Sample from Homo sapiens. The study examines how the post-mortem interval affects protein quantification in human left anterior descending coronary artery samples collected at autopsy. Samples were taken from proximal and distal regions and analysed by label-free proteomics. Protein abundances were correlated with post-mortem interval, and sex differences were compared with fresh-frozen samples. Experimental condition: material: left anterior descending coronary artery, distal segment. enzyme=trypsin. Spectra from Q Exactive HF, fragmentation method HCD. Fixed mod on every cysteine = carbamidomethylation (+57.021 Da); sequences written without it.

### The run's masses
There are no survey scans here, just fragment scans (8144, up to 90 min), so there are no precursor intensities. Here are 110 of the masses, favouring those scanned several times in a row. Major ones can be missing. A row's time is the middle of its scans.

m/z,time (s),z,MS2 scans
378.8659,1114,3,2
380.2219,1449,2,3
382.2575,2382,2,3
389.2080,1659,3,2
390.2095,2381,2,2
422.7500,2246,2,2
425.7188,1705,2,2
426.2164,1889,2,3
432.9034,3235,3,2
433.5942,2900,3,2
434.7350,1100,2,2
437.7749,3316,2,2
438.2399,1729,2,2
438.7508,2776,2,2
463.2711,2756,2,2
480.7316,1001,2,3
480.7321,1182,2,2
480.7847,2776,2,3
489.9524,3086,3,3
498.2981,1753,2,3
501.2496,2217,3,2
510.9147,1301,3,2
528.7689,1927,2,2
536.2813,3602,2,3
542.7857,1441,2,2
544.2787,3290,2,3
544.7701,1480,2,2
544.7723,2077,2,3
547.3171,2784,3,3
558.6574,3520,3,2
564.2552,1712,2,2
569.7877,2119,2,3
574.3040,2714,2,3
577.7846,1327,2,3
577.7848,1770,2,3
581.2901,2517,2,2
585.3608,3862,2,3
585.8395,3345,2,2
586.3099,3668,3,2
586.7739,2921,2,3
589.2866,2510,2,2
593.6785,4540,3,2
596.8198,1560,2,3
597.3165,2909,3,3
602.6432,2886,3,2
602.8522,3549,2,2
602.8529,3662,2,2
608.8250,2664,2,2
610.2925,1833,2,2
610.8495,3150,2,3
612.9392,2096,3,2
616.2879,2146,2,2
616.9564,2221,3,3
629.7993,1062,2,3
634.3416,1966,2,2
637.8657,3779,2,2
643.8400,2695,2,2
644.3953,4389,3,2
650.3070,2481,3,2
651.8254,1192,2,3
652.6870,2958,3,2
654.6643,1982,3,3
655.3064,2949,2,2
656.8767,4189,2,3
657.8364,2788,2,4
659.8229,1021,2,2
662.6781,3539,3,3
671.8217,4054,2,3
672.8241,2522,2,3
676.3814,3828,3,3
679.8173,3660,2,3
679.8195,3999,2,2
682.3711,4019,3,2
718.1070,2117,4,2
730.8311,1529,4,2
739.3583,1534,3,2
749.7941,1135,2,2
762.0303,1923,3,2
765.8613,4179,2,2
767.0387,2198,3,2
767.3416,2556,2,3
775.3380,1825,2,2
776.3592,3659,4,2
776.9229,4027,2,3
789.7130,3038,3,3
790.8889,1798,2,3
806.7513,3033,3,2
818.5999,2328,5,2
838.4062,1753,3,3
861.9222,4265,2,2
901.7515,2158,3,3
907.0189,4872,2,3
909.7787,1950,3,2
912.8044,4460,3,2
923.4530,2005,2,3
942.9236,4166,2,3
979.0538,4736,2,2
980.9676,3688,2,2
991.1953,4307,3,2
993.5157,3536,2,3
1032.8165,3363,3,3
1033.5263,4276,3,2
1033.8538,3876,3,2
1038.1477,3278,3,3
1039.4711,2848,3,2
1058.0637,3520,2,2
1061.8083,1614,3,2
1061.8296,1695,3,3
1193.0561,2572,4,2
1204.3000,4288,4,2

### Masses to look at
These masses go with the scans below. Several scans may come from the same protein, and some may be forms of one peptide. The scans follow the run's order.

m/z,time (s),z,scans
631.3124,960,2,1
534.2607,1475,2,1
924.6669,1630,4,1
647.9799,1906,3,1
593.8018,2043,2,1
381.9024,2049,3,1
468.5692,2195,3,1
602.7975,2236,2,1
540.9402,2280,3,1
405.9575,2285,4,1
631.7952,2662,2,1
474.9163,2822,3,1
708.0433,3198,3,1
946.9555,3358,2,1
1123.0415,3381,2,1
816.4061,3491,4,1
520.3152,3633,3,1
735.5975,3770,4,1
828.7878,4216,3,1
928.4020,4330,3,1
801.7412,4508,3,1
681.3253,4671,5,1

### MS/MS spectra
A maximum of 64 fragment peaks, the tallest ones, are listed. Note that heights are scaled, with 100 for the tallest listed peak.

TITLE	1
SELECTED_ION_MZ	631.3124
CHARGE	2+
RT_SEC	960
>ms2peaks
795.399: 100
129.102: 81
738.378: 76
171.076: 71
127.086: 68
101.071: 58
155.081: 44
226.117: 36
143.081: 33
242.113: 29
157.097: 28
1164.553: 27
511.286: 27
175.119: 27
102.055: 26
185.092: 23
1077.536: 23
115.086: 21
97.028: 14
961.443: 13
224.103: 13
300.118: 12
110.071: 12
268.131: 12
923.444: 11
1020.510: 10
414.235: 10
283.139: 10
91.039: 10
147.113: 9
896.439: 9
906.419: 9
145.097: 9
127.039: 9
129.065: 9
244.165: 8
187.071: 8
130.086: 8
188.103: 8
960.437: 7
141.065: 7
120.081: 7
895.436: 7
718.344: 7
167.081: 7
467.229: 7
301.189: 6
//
Likeliest peptide: SPGPPSPPSEGPR
Probability: 90%
From: Espin-like protein (ESPNL, Q6ZVH7)
Assigned peaks: {"imm(E)": 102.055, "a2": 157.097, "b2-18": 167.081, "y1": 175.119, "b2": 185.092, "b3-18": 224.103, "b3": 242.113, "y10": 1020.510, "y11": 1077.536}

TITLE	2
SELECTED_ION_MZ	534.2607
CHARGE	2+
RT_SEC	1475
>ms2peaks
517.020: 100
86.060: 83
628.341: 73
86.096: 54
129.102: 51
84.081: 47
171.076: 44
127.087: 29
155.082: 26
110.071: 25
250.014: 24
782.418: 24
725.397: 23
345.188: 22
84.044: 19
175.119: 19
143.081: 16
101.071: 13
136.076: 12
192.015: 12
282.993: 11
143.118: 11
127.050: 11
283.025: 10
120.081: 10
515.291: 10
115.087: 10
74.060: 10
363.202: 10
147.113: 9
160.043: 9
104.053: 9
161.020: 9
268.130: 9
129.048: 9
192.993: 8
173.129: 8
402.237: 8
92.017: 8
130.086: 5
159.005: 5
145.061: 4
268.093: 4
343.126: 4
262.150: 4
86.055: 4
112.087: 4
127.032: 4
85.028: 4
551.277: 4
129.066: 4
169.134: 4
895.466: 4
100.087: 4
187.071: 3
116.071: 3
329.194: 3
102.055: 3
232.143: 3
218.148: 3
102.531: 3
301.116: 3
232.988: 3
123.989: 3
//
Likeliest peptide: unknown

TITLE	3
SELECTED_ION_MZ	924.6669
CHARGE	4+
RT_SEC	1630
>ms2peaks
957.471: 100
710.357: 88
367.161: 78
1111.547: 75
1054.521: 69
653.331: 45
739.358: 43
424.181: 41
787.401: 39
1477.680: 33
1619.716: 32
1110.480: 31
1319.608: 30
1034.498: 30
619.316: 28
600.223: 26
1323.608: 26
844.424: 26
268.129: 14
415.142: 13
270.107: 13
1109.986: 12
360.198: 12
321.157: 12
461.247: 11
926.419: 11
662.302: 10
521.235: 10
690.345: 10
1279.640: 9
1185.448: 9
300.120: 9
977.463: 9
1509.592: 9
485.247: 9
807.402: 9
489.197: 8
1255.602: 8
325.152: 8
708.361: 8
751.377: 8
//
Likeliest peptide: VGDRGPAGPP[+15.9949]GGP[+15.9949]GDKGDP[+15.9949]GEDGQPGPDGPP[+15.9949]GPAGTTGQR
Probability: 35%
From: Collagen alpha-2(V) chain (COL5A2, P05997), if the peptide is right
Assigned peaks: {"int. GPP[+15.9949]": 268.129, "int. GPD": 270.107, "int. P[+15.9949]GE": 300.120, "int. GPP[+15.9949]G": 325.152, "y3": 360.198, "int. PGPD": 367.161, "int. DP[+15.9949]GE": 415.142, "int. PGPDG": 424.181, "y4": 461.247, "b5": 485.247, "int. PGPDGP": 521.235, "int. P[+15.9949]GEDGQ": 600.223, "y6": 619.316, "b7": 653.331, "y7": 690.345, "b8": 710.357, "y16^2": 739.358, "y8": 787.401, "b9": 807.402, "y9": 844.424, "y10": 957.471, "b11": 977.463, "b12": 1034.498, "y11": 1054.521, "b24^2": 1109.986, "b24^2 M+1": 1110.480, "y12": 1111.547, "b15": 1319.608, "y14": 1323.608, "y16": 1477.680, "b18": 1619.716}

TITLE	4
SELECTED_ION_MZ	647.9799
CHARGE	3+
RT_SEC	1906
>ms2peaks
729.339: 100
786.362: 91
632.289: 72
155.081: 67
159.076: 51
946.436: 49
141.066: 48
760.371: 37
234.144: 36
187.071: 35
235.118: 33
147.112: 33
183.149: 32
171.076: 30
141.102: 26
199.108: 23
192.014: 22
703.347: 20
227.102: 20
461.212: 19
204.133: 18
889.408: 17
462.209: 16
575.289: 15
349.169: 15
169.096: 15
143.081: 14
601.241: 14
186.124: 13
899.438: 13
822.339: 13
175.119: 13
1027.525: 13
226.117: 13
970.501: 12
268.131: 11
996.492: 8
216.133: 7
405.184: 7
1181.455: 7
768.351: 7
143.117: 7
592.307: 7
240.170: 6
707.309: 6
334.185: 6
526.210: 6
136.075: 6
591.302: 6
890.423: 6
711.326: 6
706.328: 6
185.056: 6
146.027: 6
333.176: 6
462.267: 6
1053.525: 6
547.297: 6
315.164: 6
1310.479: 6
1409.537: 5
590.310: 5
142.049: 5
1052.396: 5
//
Likeliest peptide: GEP[+15.9949]GPHGIQGPIGPP[+15.9949]GEEGK
Probability: 70%
From: Collagen alpha-2(V) chain (COL5A2, P05997), if the peptide is right
Assigned peaks: {"int. P[+15.9949]G-28": 143.081, "y1": 147.112, "int. GP": 155.081, "a2": 159.076, "int. P[+15.9949]G": 171.076, "y2-18": 186.124, "b2": 187.071, "y2": 204.133, "int. PH": 235.118, "int. P[+15.9949]GP": 268.131, "y3-18": 315.164, "y3": 333.176, "int. P[+15.9949]GPH": 405.184, "int. P[+15.9949]GPHG": 462.209, "int. PP[+15.9949]GEE": 526.210, "int. P[+15.9949]GPHGI": 575.289, "y12^2": 591.302, "y6": 632.289, "b15-18^2": 703.347, "y7-18": 711.326, "y7": 729.339, "y8-18": 768.351, "y8": 786.362, "b9": 889.408, "y9": 899.438, "b10": 946.436, "y10": 996.492, "y11": 1053.525}

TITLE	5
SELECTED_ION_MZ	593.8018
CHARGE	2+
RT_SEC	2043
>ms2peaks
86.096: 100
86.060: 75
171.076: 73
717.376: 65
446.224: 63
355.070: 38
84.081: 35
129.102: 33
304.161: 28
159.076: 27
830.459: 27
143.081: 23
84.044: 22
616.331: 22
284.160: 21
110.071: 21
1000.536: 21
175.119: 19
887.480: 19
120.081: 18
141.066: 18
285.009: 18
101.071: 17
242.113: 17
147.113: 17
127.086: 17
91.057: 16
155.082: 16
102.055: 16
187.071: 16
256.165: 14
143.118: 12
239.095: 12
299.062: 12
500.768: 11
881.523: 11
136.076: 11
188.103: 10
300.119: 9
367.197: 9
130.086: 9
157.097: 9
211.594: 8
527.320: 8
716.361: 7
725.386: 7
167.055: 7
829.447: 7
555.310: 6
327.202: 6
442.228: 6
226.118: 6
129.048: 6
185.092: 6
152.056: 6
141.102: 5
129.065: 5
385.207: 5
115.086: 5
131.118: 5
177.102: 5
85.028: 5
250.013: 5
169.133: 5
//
Likeliest peptide: GEP[+15.9949]GITGLP[+15.9949]GEK
Probability: 75%
From: Collagen alpha-2(V) chain (COL5A2, P05997), if the peptide is right
Assigned peaks: {"imm(E-18)": 84.044, "imm(K-17)": 84.081, "imm(L/I)": 86.096, "imm(E)": 102.055, "y1-18": 129.102, "y1-17": 130.086, "y1": 147.113, "a2": 159.076, "b2": 187.071, "int. P[+15.9949]GI": 284.160, "b3": 300.119, "int. P[+15.9949]GIT": 385.207, "int. P[+15.9949]GITG": 442.228, "y4": 446.224, "y10^2": 500.768, "int. P[+15.9949]GITGL": 555.310, "y6": 616.331, "y7": 717.376, "y8": 830.459, "y9": 887.480, "y10": 1000.536}

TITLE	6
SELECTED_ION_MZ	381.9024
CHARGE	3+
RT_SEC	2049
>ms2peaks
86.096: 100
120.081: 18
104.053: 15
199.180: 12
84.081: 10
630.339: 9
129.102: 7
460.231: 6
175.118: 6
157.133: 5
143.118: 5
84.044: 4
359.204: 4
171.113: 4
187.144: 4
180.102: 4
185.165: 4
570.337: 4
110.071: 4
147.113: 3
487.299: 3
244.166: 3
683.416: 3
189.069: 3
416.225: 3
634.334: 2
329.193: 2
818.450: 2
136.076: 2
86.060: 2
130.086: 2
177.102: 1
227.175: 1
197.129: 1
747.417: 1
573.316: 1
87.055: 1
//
Likeliest peptide: LIVALM[+15.9949]KPSR
Probability: 99%
From: Annexin A5 (ANXA5, P08758)
Assigned peaks: {"imm(K-17)": 84.081, "imm(L/I)": 86.096, "imm(M)": 104.053, "int. VA-28": 143.118, "int. VA": 171.113, "y1": 175.118, "a2": 199.180, "b2": 227.175, "y3": 359.204, "y4": 487.299, "y5-64": 570.337, "y5": 634.334, "y6-64": 683.416, "y6": 747.417, "y7": 818.450}

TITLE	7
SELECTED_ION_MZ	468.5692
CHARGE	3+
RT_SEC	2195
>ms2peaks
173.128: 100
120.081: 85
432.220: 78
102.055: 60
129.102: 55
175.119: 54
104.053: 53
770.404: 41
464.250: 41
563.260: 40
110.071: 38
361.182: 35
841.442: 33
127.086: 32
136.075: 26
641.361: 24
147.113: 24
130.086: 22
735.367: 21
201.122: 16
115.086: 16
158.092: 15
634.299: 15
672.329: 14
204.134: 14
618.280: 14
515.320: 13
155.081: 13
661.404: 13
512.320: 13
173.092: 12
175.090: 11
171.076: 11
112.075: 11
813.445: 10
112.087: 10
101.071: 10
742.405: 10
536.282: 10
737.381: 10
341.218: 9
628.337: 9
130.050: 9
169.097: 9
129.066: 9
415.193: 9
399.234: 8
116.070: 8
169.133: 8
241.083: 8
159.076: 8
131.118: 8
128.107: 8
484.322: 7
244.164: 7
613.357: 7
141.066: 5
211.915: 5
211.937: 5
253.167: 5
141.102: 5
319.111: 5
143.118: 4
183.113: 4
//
Likeliest peptide: IRELEEAMAGER
Probability: 99%
From: Lamin-B2 (LMNB2, Q03252)
Assigned peaks: {"imm(E)": 102.055, "imm(M)": 104.053, "imm(R-17)": 112.087, "b2-17^2": 127.086, "y1-17": 158.092, "y1": 175.119, "b2-17": 253.167, "y3": 361.182, "b3": 399.234, "y4-17": 415.193, "y4": 432.220, "a4": 484.322, "b4": 512.320, "y5": 563.260, "y6": 634.299, "b5": 641.361, "a6": 742.405, "b6": 770.404, "a7": 813.445, "b7": 841.442}

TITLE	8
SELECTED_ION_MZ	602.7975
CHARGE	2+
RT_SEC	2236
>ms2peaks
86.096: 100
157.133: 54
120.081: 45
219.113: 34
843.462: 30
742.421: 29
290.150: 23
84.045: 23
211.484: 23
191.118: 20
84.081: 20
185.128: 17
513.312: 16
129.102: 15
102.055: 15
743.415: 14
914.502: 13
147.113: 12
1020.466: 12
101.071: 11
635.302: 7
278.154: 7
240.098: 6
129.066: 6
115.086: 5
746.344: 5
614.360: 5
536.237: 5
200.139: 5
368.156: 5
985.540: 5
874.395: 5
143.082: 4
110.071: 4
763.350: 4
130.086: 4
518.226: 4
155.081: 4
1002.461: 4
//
Likeliest peptide: ALEQQVEEMK
Probability: 99%
From: Myosin-9 (MYH9, P35579)
Assigned peaks: {"imm(E-18)": 84.045, "imm(K-17)": 84.081, "imm(L/I)": 86.096, "imm(Q)": 101.071, "imm(E)": 102.055, "y1-18": 129.102, "y1-17": 130.086, "y1": 147.113, "a2": 157.133, "b2": 185.128, "y2": 278.154, "y4-18": 518.226, "y4": 536.237, "y5": 635.302, "y6-17": 746.344, "y7-17": 874.395, "y8-18": 1002.461, "y8": 1020.466}

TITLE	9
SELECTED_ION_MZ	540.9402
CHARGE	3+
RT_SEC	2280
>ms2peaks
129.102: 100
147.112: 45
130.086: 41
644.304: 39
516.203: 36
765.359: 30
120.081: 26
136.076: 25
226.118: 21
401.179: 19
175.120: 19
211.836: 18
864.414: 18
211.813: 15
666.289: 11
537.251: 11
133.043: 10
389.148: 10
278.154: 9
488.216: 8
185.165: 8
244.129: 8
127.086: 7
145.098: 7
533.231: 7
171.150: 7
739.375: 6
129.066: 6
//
Likeliest peptide: REDDKLVVECVMK
Probability: 99%
From: Fatty acid-binding protein, adipocyte (FABP4, P15090)
Assigned peaks: {"y1-18": 129.102, "y1-17": 130.086, "imm(C(cam))": 133.043, "y1": 147.112, "int. DK": 244.129, "y2": 278.154, "int. VEC": 389.148, "b3": 401.179, "int. VVEC": 488.216, "b4": 516.203, "y4": 537.251, "b5": 644.304, "y5": 666.289, "b6-18": 739.375, "y6": 765.359}

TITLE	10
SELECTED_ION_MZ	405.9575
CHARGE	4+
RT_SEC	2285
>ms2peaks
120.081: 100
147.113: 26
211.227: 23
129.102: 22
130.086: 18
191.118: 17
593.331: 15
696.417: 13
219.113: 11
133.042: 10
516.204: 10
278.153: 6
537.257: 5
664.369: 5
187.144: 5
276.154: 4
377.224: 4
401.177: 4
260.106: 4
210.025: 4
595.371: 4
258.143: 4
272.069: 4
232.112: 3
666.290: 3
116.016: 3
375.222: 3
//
Same neutral mass as scan 9, at another charge and at about the same time. The peaks in common include scan 9's b3, b4, y1, y2, y4 and y5.
Likeliest peptide: REDDKLVVECVMK
Probability: 99%
From: Fatty acid-binding protein, adipocyte (FABP4, P15090)
Assigned peaks: {"y1-18": 129.102, "y1-17": 130.086, "imm(C(cam))": 133.042, "y1": 147.113, "y2": 278.153, "y3": 377.224, "b3": 401.177, "b4": 516.204, "y4": 537.257, "y5": 666.290}

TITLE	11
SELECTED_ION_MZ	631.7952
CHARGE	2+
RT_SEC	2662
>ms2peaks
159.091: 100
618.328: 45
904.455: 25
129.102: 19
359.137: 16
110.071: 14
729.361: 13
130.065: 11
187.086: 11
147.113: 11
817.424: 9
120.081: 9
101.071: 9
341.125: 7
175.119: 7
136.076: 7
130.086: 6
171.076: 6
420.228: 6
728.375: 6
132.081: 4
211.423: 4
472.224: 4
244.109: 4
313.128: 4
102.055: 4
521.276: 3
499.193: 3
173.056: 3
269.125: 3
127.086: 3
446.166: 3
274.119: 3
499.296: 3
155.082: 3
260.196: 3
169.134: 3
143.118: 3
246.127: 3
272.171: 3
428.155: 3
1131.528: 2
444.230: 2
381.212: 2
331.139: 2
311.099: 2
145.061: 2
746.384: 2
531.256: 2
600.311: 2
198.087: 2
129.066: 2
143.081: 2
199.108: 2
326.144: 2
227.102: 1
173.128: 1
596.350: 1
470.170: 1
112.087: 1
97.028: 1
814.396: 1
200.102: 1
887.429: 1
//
Likeliest peptide: DGWSAQPTCIK
Probability: 99%
From: Complement factor H (CFH, P08603)
Assigned peaks: {"imm(Q)": 101.071, "y1-18": 129.102, "y1-17": 130.086, "a2": 145.061, "y1": 147.113, "imm(W)": 159.091, "b2": 173.056, "int. PT": 199.108, "int. AQ": 200.102, "int. GW": 244.109, "y2": 260.196, "int. WS": 274.119, "a3": 331.139, "b3-18": 341.125, "b3": 359.137, "y3": 420.228, "b4-18": 428.155, "b4": 446.166, "int. PTCI": 472.224, "b5-18": 499.193, "y4": 521.276, "y5-18": 600.311, "y5": 618.328, "y6-18": 728.375, "y6-17": 729.361, "y6": 746.384, "y7": 817.424, "y8-17": 887.429, "y8": 904.455}

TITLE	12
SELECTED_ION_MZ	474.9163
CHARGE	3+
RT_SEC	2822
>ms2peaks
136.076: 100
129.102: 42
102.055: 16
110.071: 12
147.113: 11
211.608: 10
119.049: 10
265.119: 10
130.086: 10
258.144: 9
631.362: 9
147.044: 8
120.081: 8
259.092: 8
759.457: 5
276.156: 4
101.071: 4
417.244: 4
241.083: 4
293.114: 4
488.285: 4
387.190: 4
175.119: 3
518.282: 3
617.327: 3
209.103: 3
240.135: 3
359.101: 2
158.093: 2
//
Likeliest peptide: YEEEIKLLEEK
Probability: 99%
From: Tropomyosin beta chain (TPM2, P07951)
Assigned peaks: {"imm(E)": 102.055, "y1-18": 129.102, "y1-17": 130.086, "imm(Y)": 136.076, "y1": 147.113, "int. EE-18": 241.083, "y2-18": 258.144, "int. EE": 259.092, "a2": 265.119, "y2": 276.156, "b2": 293.114, "y3-18": 387.190, "y4": 518.282, "y5": 631.362, "y6": 759.457}

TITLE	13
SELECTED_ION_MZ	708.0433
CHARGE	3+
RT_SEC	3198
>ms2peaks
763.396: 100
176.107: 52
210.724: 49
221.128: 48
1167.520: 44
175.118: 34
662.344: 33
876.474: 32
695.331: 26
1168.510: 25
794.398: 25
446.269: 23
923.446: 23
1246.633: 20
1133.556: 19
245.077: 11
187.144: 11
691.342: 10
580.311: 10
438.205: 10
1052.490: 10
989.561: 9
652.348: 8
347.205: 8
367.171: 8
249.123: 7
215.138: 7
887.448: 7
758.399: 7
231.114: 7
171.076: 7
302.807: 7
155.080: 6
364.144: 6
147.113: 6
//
Likeliest peptide: ASAHAITGPPTELITSEVTAR
Probability: 99%
From: Collagen alpha-1(XIV) chain (COL14A1, Q05707)
Assigned peaks: {"int. GP": 155.080, "y1": 175.118, "int. IT-28": 187.144, "int. IT": 215.138, "y3": 347.205, "b4": 367.171, "b5": 438.205, "y4": 446.269, "b7": 652.348, "y6": 662.344, "b8-18": 691.342, "y7": 763.396, "y8": 876.474, "y9": 989.561, "b12": 1133.556, "b13": 1246.633}

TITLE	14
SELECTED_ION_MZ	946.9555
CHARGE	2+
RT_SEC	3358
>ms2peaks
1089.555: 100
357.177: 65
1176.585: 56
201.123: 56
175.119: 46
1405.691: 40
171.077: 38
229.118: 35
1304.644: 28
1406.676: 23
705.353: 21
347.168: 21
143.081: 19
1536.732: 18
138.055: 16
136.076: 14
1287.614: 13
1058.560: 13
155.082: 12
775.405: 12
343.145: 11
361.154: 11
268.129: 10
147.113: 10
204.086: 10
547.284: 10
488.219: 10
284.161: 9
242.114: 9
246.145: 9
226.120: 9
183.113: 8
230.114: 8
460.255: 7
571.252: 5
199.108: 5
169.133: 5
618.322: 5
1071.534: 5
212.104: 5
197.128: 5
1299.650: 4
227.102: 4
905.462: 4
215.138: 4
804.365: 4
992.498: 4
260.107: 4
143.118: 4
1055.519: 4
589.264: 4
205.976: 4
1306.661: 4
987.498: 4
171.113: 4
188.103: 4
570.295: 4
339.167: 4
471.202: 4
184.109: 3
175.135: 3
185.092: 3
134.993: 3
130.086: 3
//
Likeliest peptide: DIQMTQSPSTLSASVGDR
Probability: 99%
From: Immunoglobulin kappa light chain (P0DOX7) (or a close relative)
Assigned peaks: {"y1": 175.119, "int. SP": 185.092, "int. TL-18": 197.128, "a2": 201.123, "int. TQ-18": 212.104, "int. TL": 215.138, "b2": 229.118, "int. TQ": 230.114, "int. QM": 260.107, "b3-18": 339.167, "int. QMT-18": 343.145, "y3": 347.168, "b3": 357.177, "int. QMT": 361.154, "b4": 488.219, "b5-18": 571.252, "b5": 589.264, "y9": 905.462, "y10": 992.498, "y11-18": 1071.534, "y11": 1089.555, "y12": 1176.585, "y13-17": 1287.614, "y13": 1304.644, "y14": 1405.691, "y15": 1536.732}

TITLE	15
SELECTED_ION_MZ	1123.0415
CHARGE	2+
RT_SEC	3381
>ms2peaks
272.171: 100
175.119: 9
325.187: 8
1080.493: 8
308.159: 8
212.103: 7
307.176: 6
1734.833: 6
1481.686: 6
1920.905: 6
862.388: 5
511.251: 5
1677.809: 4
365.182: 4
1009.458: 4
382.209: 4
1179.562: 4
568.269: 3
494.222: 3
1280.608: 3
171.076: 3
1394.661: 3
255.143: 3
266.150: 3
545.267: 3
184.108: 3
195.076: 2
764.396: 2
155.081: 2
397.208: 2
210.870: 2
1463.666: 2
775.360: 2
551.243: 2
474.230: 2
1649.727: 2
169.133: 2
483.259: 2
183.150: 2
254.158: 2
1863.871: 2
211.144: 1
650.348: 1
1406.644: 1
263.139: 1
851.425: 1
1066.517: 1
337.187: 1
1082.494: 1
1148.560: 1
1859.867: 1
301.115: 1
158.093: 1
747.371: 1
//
Likeliest peptide: NPLGEGPVSNTVAFSTESADPR
Probability: 99%
From: Target of Nesh-SH3 (ABI3BP, Q7Z7G0)
Assigned peaks: {"int. GP": 155.081, "y1-17": 158.093, "y1": 175.119, "int. PL-28": 183.150, "a2": 184.108, "b2-17": 195.076, "int. PL": 211.144, "b2": 212.103, "y2-17": 255.143, "y2": 272.171, "b3-18": 307.176, "b3-17": 308.159, "b3": 325.187, "b4-17": 365.182, "b4": 382.209, "int. PLGE": 397.208, "a5": 483.259, "b5-17": 494.222, "b5": 511.251, "y5": 545.267, "b6-17": 551.243, "b6": 568.269, "b8-17": 747.371, "b8": 764.396, "y7": 775.360, "b9": 851.425, "y8": 862.388, "y9": 1009.458, "b11": 1066.517, "y10": 1080.493, "b12-17": 1148.560, "y11": 1179.562, "y12": 1280.608, "y13": 1394.661, "y14-18": 1463.666, "y14": 1481.686, "y16": 1677.809, "y17": 1734.833, "y18": 1863.871, "y19": 1920.905}

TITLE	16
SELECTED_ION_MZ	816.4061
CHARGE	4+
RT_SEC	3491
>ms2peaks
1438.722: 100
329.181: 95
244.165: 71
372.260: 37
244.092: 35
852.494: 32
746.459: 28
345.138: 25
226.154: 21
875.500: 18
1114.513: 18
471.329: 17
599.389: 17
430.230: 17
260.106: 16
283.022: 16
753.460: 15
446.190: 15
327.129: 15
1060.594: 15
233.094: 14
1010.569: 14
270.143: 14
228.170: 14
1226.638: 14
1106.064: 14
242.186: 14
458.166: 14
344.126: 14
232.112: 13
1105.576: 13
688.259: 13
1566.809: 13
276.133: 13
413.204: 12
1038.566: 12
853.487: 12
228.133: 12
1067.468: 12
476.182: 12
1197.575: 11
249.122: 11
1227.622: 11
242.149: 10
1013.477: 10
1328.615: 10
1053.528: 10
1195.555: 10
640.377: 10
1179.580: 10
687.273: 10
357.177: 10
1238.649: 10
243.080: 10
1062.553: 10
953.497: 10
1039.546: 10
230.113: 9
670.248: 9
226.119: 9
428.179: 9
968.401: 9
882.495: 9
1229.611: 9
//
Likeliest peptide: SIQMTNQTFSTVENLKPN[+0.9840]TSYEFQVKPK selected as M+2
Probability: 90%
From: Target of Nesh-SH3 (ABI3BP, Q7Z7G0)
Assigned peaks: {"y2-18": 226.154, "int. NL": 228.133, "int. VK": 228.170, "int. QT": 230.113, "int. QM-28": 232.112, "int. MT": 233.094, "int. IQ": 242.149, "int. LK": 242.186, "int. EN": 244.092, "y2": 244.165, "int. TF": 249.122, "int. QM": 260.106, "int. FQ": 276.133, "b3": 329.181, "int. ENL": 357.177, "y3": 372.260, "y4": 471.329, "y5": 599.389, "y6": 746.459, "y7": 875.500, "y16-17^2": 953.497, "y8": 1038.566, "y18-17^2": 1053.528, "y19^2": 1105.576, "y10": 1226.638, "y21^2": 1229.611, "y12": 1438.722, "y13": 1566.809}

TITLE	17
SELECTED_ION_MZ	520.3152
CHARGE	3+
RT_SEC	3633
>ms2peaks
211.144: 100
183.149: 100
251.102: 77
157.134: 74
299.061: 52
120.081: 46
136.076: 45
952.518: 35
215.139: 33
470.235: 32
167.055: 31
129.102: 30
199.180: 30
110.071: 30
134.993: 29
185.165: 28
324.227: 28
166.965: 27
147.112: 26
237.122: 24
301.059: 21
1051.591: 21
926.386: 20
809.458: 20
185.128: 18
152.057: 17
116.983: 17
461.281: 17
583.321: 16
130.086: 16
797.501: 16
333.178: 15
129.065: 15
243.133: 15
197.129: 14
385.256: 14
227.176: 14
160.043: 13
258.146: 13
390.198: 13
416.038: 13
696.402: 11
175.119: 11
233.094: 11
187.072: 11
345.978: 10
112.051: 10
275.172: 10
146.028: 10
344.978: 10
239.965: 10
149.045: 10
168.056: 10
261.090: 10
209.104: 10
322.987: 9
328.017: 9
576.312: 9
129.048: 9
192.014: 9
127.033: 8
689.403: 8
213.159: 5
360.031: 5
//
Likeliest peptide: ALPLIVGAQLIHADK
Probability: 99%
From: Heterochromatin protein 1-binding protein 3 (HP1BP3, Q5SSJ5)
Assigned peaks: {"imm(H)": 110.071, "y1-18": 129.102, "y1-17": 130.086, "y1": 147.112, "a2": 157.134, "b2": 185.128, "int. LPL": 324.227, "y3": 333.178, "y4": 470.235, "y5": 583.321, "y6": 696.402, "y9": 952.518, "y10": 1051.591}

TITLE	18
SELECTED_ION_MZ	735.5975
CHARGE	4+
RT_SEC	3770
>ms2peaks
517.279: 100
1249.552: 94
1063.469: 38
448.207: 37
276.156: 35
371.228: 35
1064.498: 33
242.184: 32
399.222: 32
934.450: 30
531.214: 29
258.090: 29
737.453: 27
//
Likeliest peptide: LKELPGVCN[+0.9840]ETMMALWEECKPCLK selected as M+2
Probability: 80%
Next best: LKELPGVCNETMMALWEECKPCLK selected as M+3 5%
From: Clusterin (CLU, P10909)
Assigned peaks, taking the likeliest candidate: {"b2": 242.184, "int. PC": 258.090, "b3": 371.228, "y4": 517.279, "b7": 737.453, "y7": 934.450, "y9": 1249.552}

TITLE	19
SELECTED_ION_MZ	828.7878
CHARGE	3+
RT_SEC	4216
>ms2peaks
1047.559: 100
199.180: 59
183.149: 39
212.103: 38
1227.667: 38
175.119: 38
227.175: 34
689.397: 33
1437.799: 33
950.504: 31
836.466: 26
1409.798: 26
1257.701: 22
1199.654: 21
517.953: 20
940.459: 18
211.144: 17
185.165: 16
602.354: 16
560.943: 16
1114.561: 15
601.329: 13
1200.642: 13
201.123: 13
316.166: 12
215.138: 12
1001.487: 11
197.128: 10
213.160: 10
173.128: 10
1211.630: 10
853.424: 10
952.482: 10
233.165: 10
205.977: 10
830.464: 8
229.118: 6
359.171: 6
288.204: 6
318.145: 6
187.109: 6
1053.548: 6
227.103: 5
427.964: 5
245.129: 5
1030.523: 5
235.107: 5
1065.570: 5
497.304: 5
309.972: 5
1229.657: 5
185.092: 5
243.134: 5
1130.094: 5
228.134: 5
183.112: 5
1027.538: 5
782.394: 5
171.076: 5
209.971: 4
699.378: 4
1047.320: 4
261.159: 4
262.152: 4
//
Likeliest peptide: LLEGEESRISLPLPNFSSLNLR
Probability: 99%
From: Vimentin (VIM, P08670)
Assigned peaks: {"int. IS-28": 173.128, "y1": 175.119, "int. IS-18": 183.112, "int. LP-28": 183.149, "a2": 199.180, "int. IS": 201.123, "int. LP": 211.144, "int. PN": 212.103, "int. LE-28": 215.138, "b2": 227.175, "int. LN": 228.134, "int. FS": 235.107, "int. LE": 243.134, "y2": 288.204, "int. PNF": 359.171, "y5": 602.354, "y6": 689.397, "y7": 836.466, "y8": 950.504, "b9": 1027.538, "y9-17": 1030.523, "y9": 1047.559, "b10": 1114.561, "b11": 1227.667, "y11": 1257.701, "a13": 1409.798, "b13": 1437.799}

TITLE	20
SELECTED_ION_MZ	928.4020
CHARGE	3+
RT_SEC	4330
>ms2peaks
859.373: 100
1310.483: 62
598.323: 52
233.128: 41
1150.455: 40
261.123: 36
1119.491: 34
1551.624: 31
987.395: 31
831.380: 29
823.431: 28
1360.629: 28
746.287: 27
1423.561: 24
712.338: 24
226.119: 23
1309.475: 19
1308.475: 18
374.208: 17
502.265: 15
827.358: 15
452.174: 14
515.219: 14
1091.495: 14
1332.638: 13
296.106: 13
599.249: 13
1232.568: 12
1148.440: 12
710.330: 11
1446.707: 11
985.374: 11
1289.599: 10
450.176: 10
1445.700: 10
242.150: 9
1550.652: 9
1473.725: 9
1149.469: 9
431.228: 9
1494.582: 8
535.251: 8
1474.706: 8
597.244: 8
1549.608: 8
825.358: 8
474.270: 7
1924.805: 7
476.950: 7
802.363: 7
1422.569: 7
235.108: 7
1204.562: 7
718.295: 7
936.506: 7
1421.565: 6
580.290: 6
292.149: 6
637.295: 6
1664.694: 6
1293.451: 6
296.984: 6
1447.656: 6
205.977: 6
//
Likeliest peptide: GRADDCALPYLGAICYCDLFCN[+0.9840]R selected as M+2
Probability: 80%
From: Tubulointerstitial nephritis antigen-like (TINAGL1, Q9GZM7), if the peptide is right
Assigned peaks: {"int. LGA": 242.150, "int. LPY": 374.208, "int. PYLG": 431.228, "y3": 450.176, "int. PYLGA": 502.265, "b5": 515.219, "y4": 597.244, "y5": 710.330, "a7": 718.295, "b7": 746.287, "y6": 825.358, "a8": 831.380, "b8": 859.373, "y7": 985.374, "a10": 1091.495, "b10": 1119.491, "y8": 1148.440, "b11": 1232.568, "b12": 1289.599, "y9": 1308.475, "y9 M+1": 1309.475, "y9 M+2": 1310.483, "a13": 1332.638, "b13": 1360.629, "y10": 1421.565, "y10 M+1": 1422.569, "y10 M+2": 1423.561, "b14": 1473.725, "y12": 1549.608}

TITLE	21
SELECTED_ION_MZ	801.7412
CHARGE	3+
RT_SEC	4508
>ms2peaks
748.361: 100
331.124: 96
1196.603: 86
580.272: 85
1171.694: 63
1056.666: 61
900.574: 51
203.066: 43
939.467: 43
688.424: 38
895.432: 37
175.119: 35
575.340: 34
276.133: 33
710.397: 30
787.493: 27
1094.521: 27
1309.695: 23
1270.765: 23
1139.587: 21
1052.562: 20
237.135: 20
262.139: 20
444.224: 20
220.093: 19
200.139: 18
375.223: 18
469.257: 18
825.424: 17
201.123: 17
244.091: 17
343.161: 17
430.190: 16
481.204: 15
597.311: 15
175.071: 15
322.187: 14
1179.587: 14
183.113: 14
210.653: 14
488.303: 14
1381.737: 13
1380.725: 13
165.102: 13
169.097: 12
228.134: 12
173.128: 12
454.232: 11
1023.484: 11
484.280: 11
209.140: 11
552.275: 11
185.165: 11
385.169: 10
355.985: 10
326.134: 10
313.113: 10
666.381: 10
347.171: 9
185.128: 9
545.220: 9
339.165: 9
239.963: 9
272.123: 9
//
Likeliest peptide: HVEDVPAFQALGSLNDLQFFR
Probability: 99%
From: Zinc-alpha-2-glycoprotein (AZGP1, P25311)
Assigned peaks: {"int. PA": 169.097, "int. SL-28": 173.128, "y1": 175.119, "int. SL-18": 183.113, "int. AL": 185.128, "int. LN-28": 200.139, "int. SL": 201.123, "a2": 209.140, "int. LN": 228.134, "b2": 237.135, "int. FQ": 276.133, "y2": 322.187, "b6^2": 339.165, "int. LND": 343.161, "int. AFQ": 347.171, "int. SLND": 430.190, "int. PAFQ": 444.224, "y3": 469.257, "b4": 481.204, "a5": 552.275, "b5": 580.272, "y4": 597.311, "y5": 710.397, "b7": 748.361, "y6": 825.424, "b8": 895.432, "y7": 939.467, "b9": 1023.484, "b10": 1094.521, "y9": 1139.587, "y10-17": 1179.587, "y10": 1196.603, "y11": 1309.695, "y12": 1380.725, "y12 M+1": 1381.737}

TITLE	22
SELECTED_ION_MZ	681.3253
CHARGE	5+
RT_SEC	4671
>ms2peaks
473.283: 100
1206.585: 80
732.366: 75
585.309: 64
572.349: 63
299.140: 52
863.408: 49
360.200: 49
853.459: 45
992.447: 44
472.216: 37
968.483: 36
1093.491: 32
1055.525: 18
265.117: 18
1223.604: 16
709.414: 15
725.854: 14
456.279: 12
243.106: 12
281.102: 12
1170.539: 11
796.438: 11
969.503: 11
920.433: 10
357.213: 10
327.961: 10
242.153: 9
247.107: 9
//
Likeliest peptide: AREDIFMETLKDIVEYYNDSN[+0.9840]GSHVLQGR selected as M+2
Probability: 90%
From: Zinc-alpha-2-glycoprotein (AZGP1, P25311)
Assigned peaks: {"int. LKD": 357.213, "y3": 360.200, "int. KDIV": 456.279, "b4": 472.216, "y4": 473.283, "y5": 572.349, "b5": 585.309, "y6": 709.414, "b6": 732.366, "y7": 796.438, "y8": 853.459, "b7": 863.408, "y9": 968.483, "b8": 992.447, "y10": 1055.525, "b9": 1093.491, "y11": 1170.539, "b10": 1206.585}

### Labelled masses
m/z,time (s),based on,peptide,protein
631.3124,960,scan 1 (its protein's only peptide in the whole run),SPGPPSPPSEGPR,ESPNL (rests on one peptide)
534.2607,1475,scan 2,unassigned,-
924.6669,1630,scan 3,VGDRGPAGPP[+15.9949]GGP[+15.9949]GDKGDP[+15.9949]GEDGQPGPDGPP[+15.9949]GPAGTTGQR (only a guess),"COL5A2, if the peptide is right"
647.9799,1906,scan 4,GEP[+15.9949]GPHGIQGPIGPP[+15.9949]GEEGK (uncertain),"COL5A2, if the peptide is right"
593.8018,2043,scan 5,GEP[+15.9949]GITGLP[+15.9949]GEK (uncertain),"COL5A2, if the peptide is right"
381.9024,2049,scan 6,LIVALM[+15.9949]KPSR,ANXA5
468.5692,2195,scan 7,IRELEEAMAGER,LMNB2
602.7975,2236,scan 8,ALEQQVEEMK,MYH9
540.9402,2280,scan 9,REDDKLVVECVMK,FABP4
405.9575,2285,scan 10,REDDKLVVECVMK,FABP4
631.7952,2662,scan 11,DGWSAQPTCIK,CFH
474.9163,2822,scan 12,YEEEIKLLEEK,TPM2
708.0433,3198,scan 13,ASAHAITGPPTELITSEVTAR,COL14A1
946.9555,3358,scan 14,DIQMTQSPSTLSASVGDR,Immunoglobulin kappa light chain (P0DOX7) (or a close relative)
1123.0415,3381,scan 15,NPLGEGPVSNTVAFSTESADPR,ABI3BP
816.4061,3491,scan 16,SIQMTNQTFSTVENLKPN[+0.9840]TSYEFQVKPK selected as M+2,ABI3BP
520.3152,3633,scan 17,ALPLIVGAQLIHADK,HP1BP3
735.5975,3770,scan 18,LKELPGVCN[+0.9840]ETMMALWEECKPCLK selected as M+2 (uncertain),CLU
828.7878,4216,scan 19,LLEGEESRISLPLPNFSSLNLR,VIM
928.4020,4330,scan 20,GRADDCALPYLGAICYCDLFCN[+0.9840]R selected as M+2 (uncertain),"TINAGL1, if the peptide is right"
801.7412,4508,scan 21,HVEDVPAFQALGSLNDLQFFR,AZGP1
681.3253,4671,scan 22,AREDIFMETLKDIVEYYNDSN[+0.9840]GSHVLQGR selected as M+2,AZGP1

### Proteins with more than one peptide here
- Scans 15 and 16: 2 peptides of Target of Nesh-SH3 (ABI3BP, Q7Z7G0). These scans cover residues 880-929 of its 1068 residues.
- Scans 21 and 22: 2 peptides of Zinc-alpha-2-glycoprotein (AZGP1, P25311). These scans cover residues 40-60 and 92-120 of its 298 residues.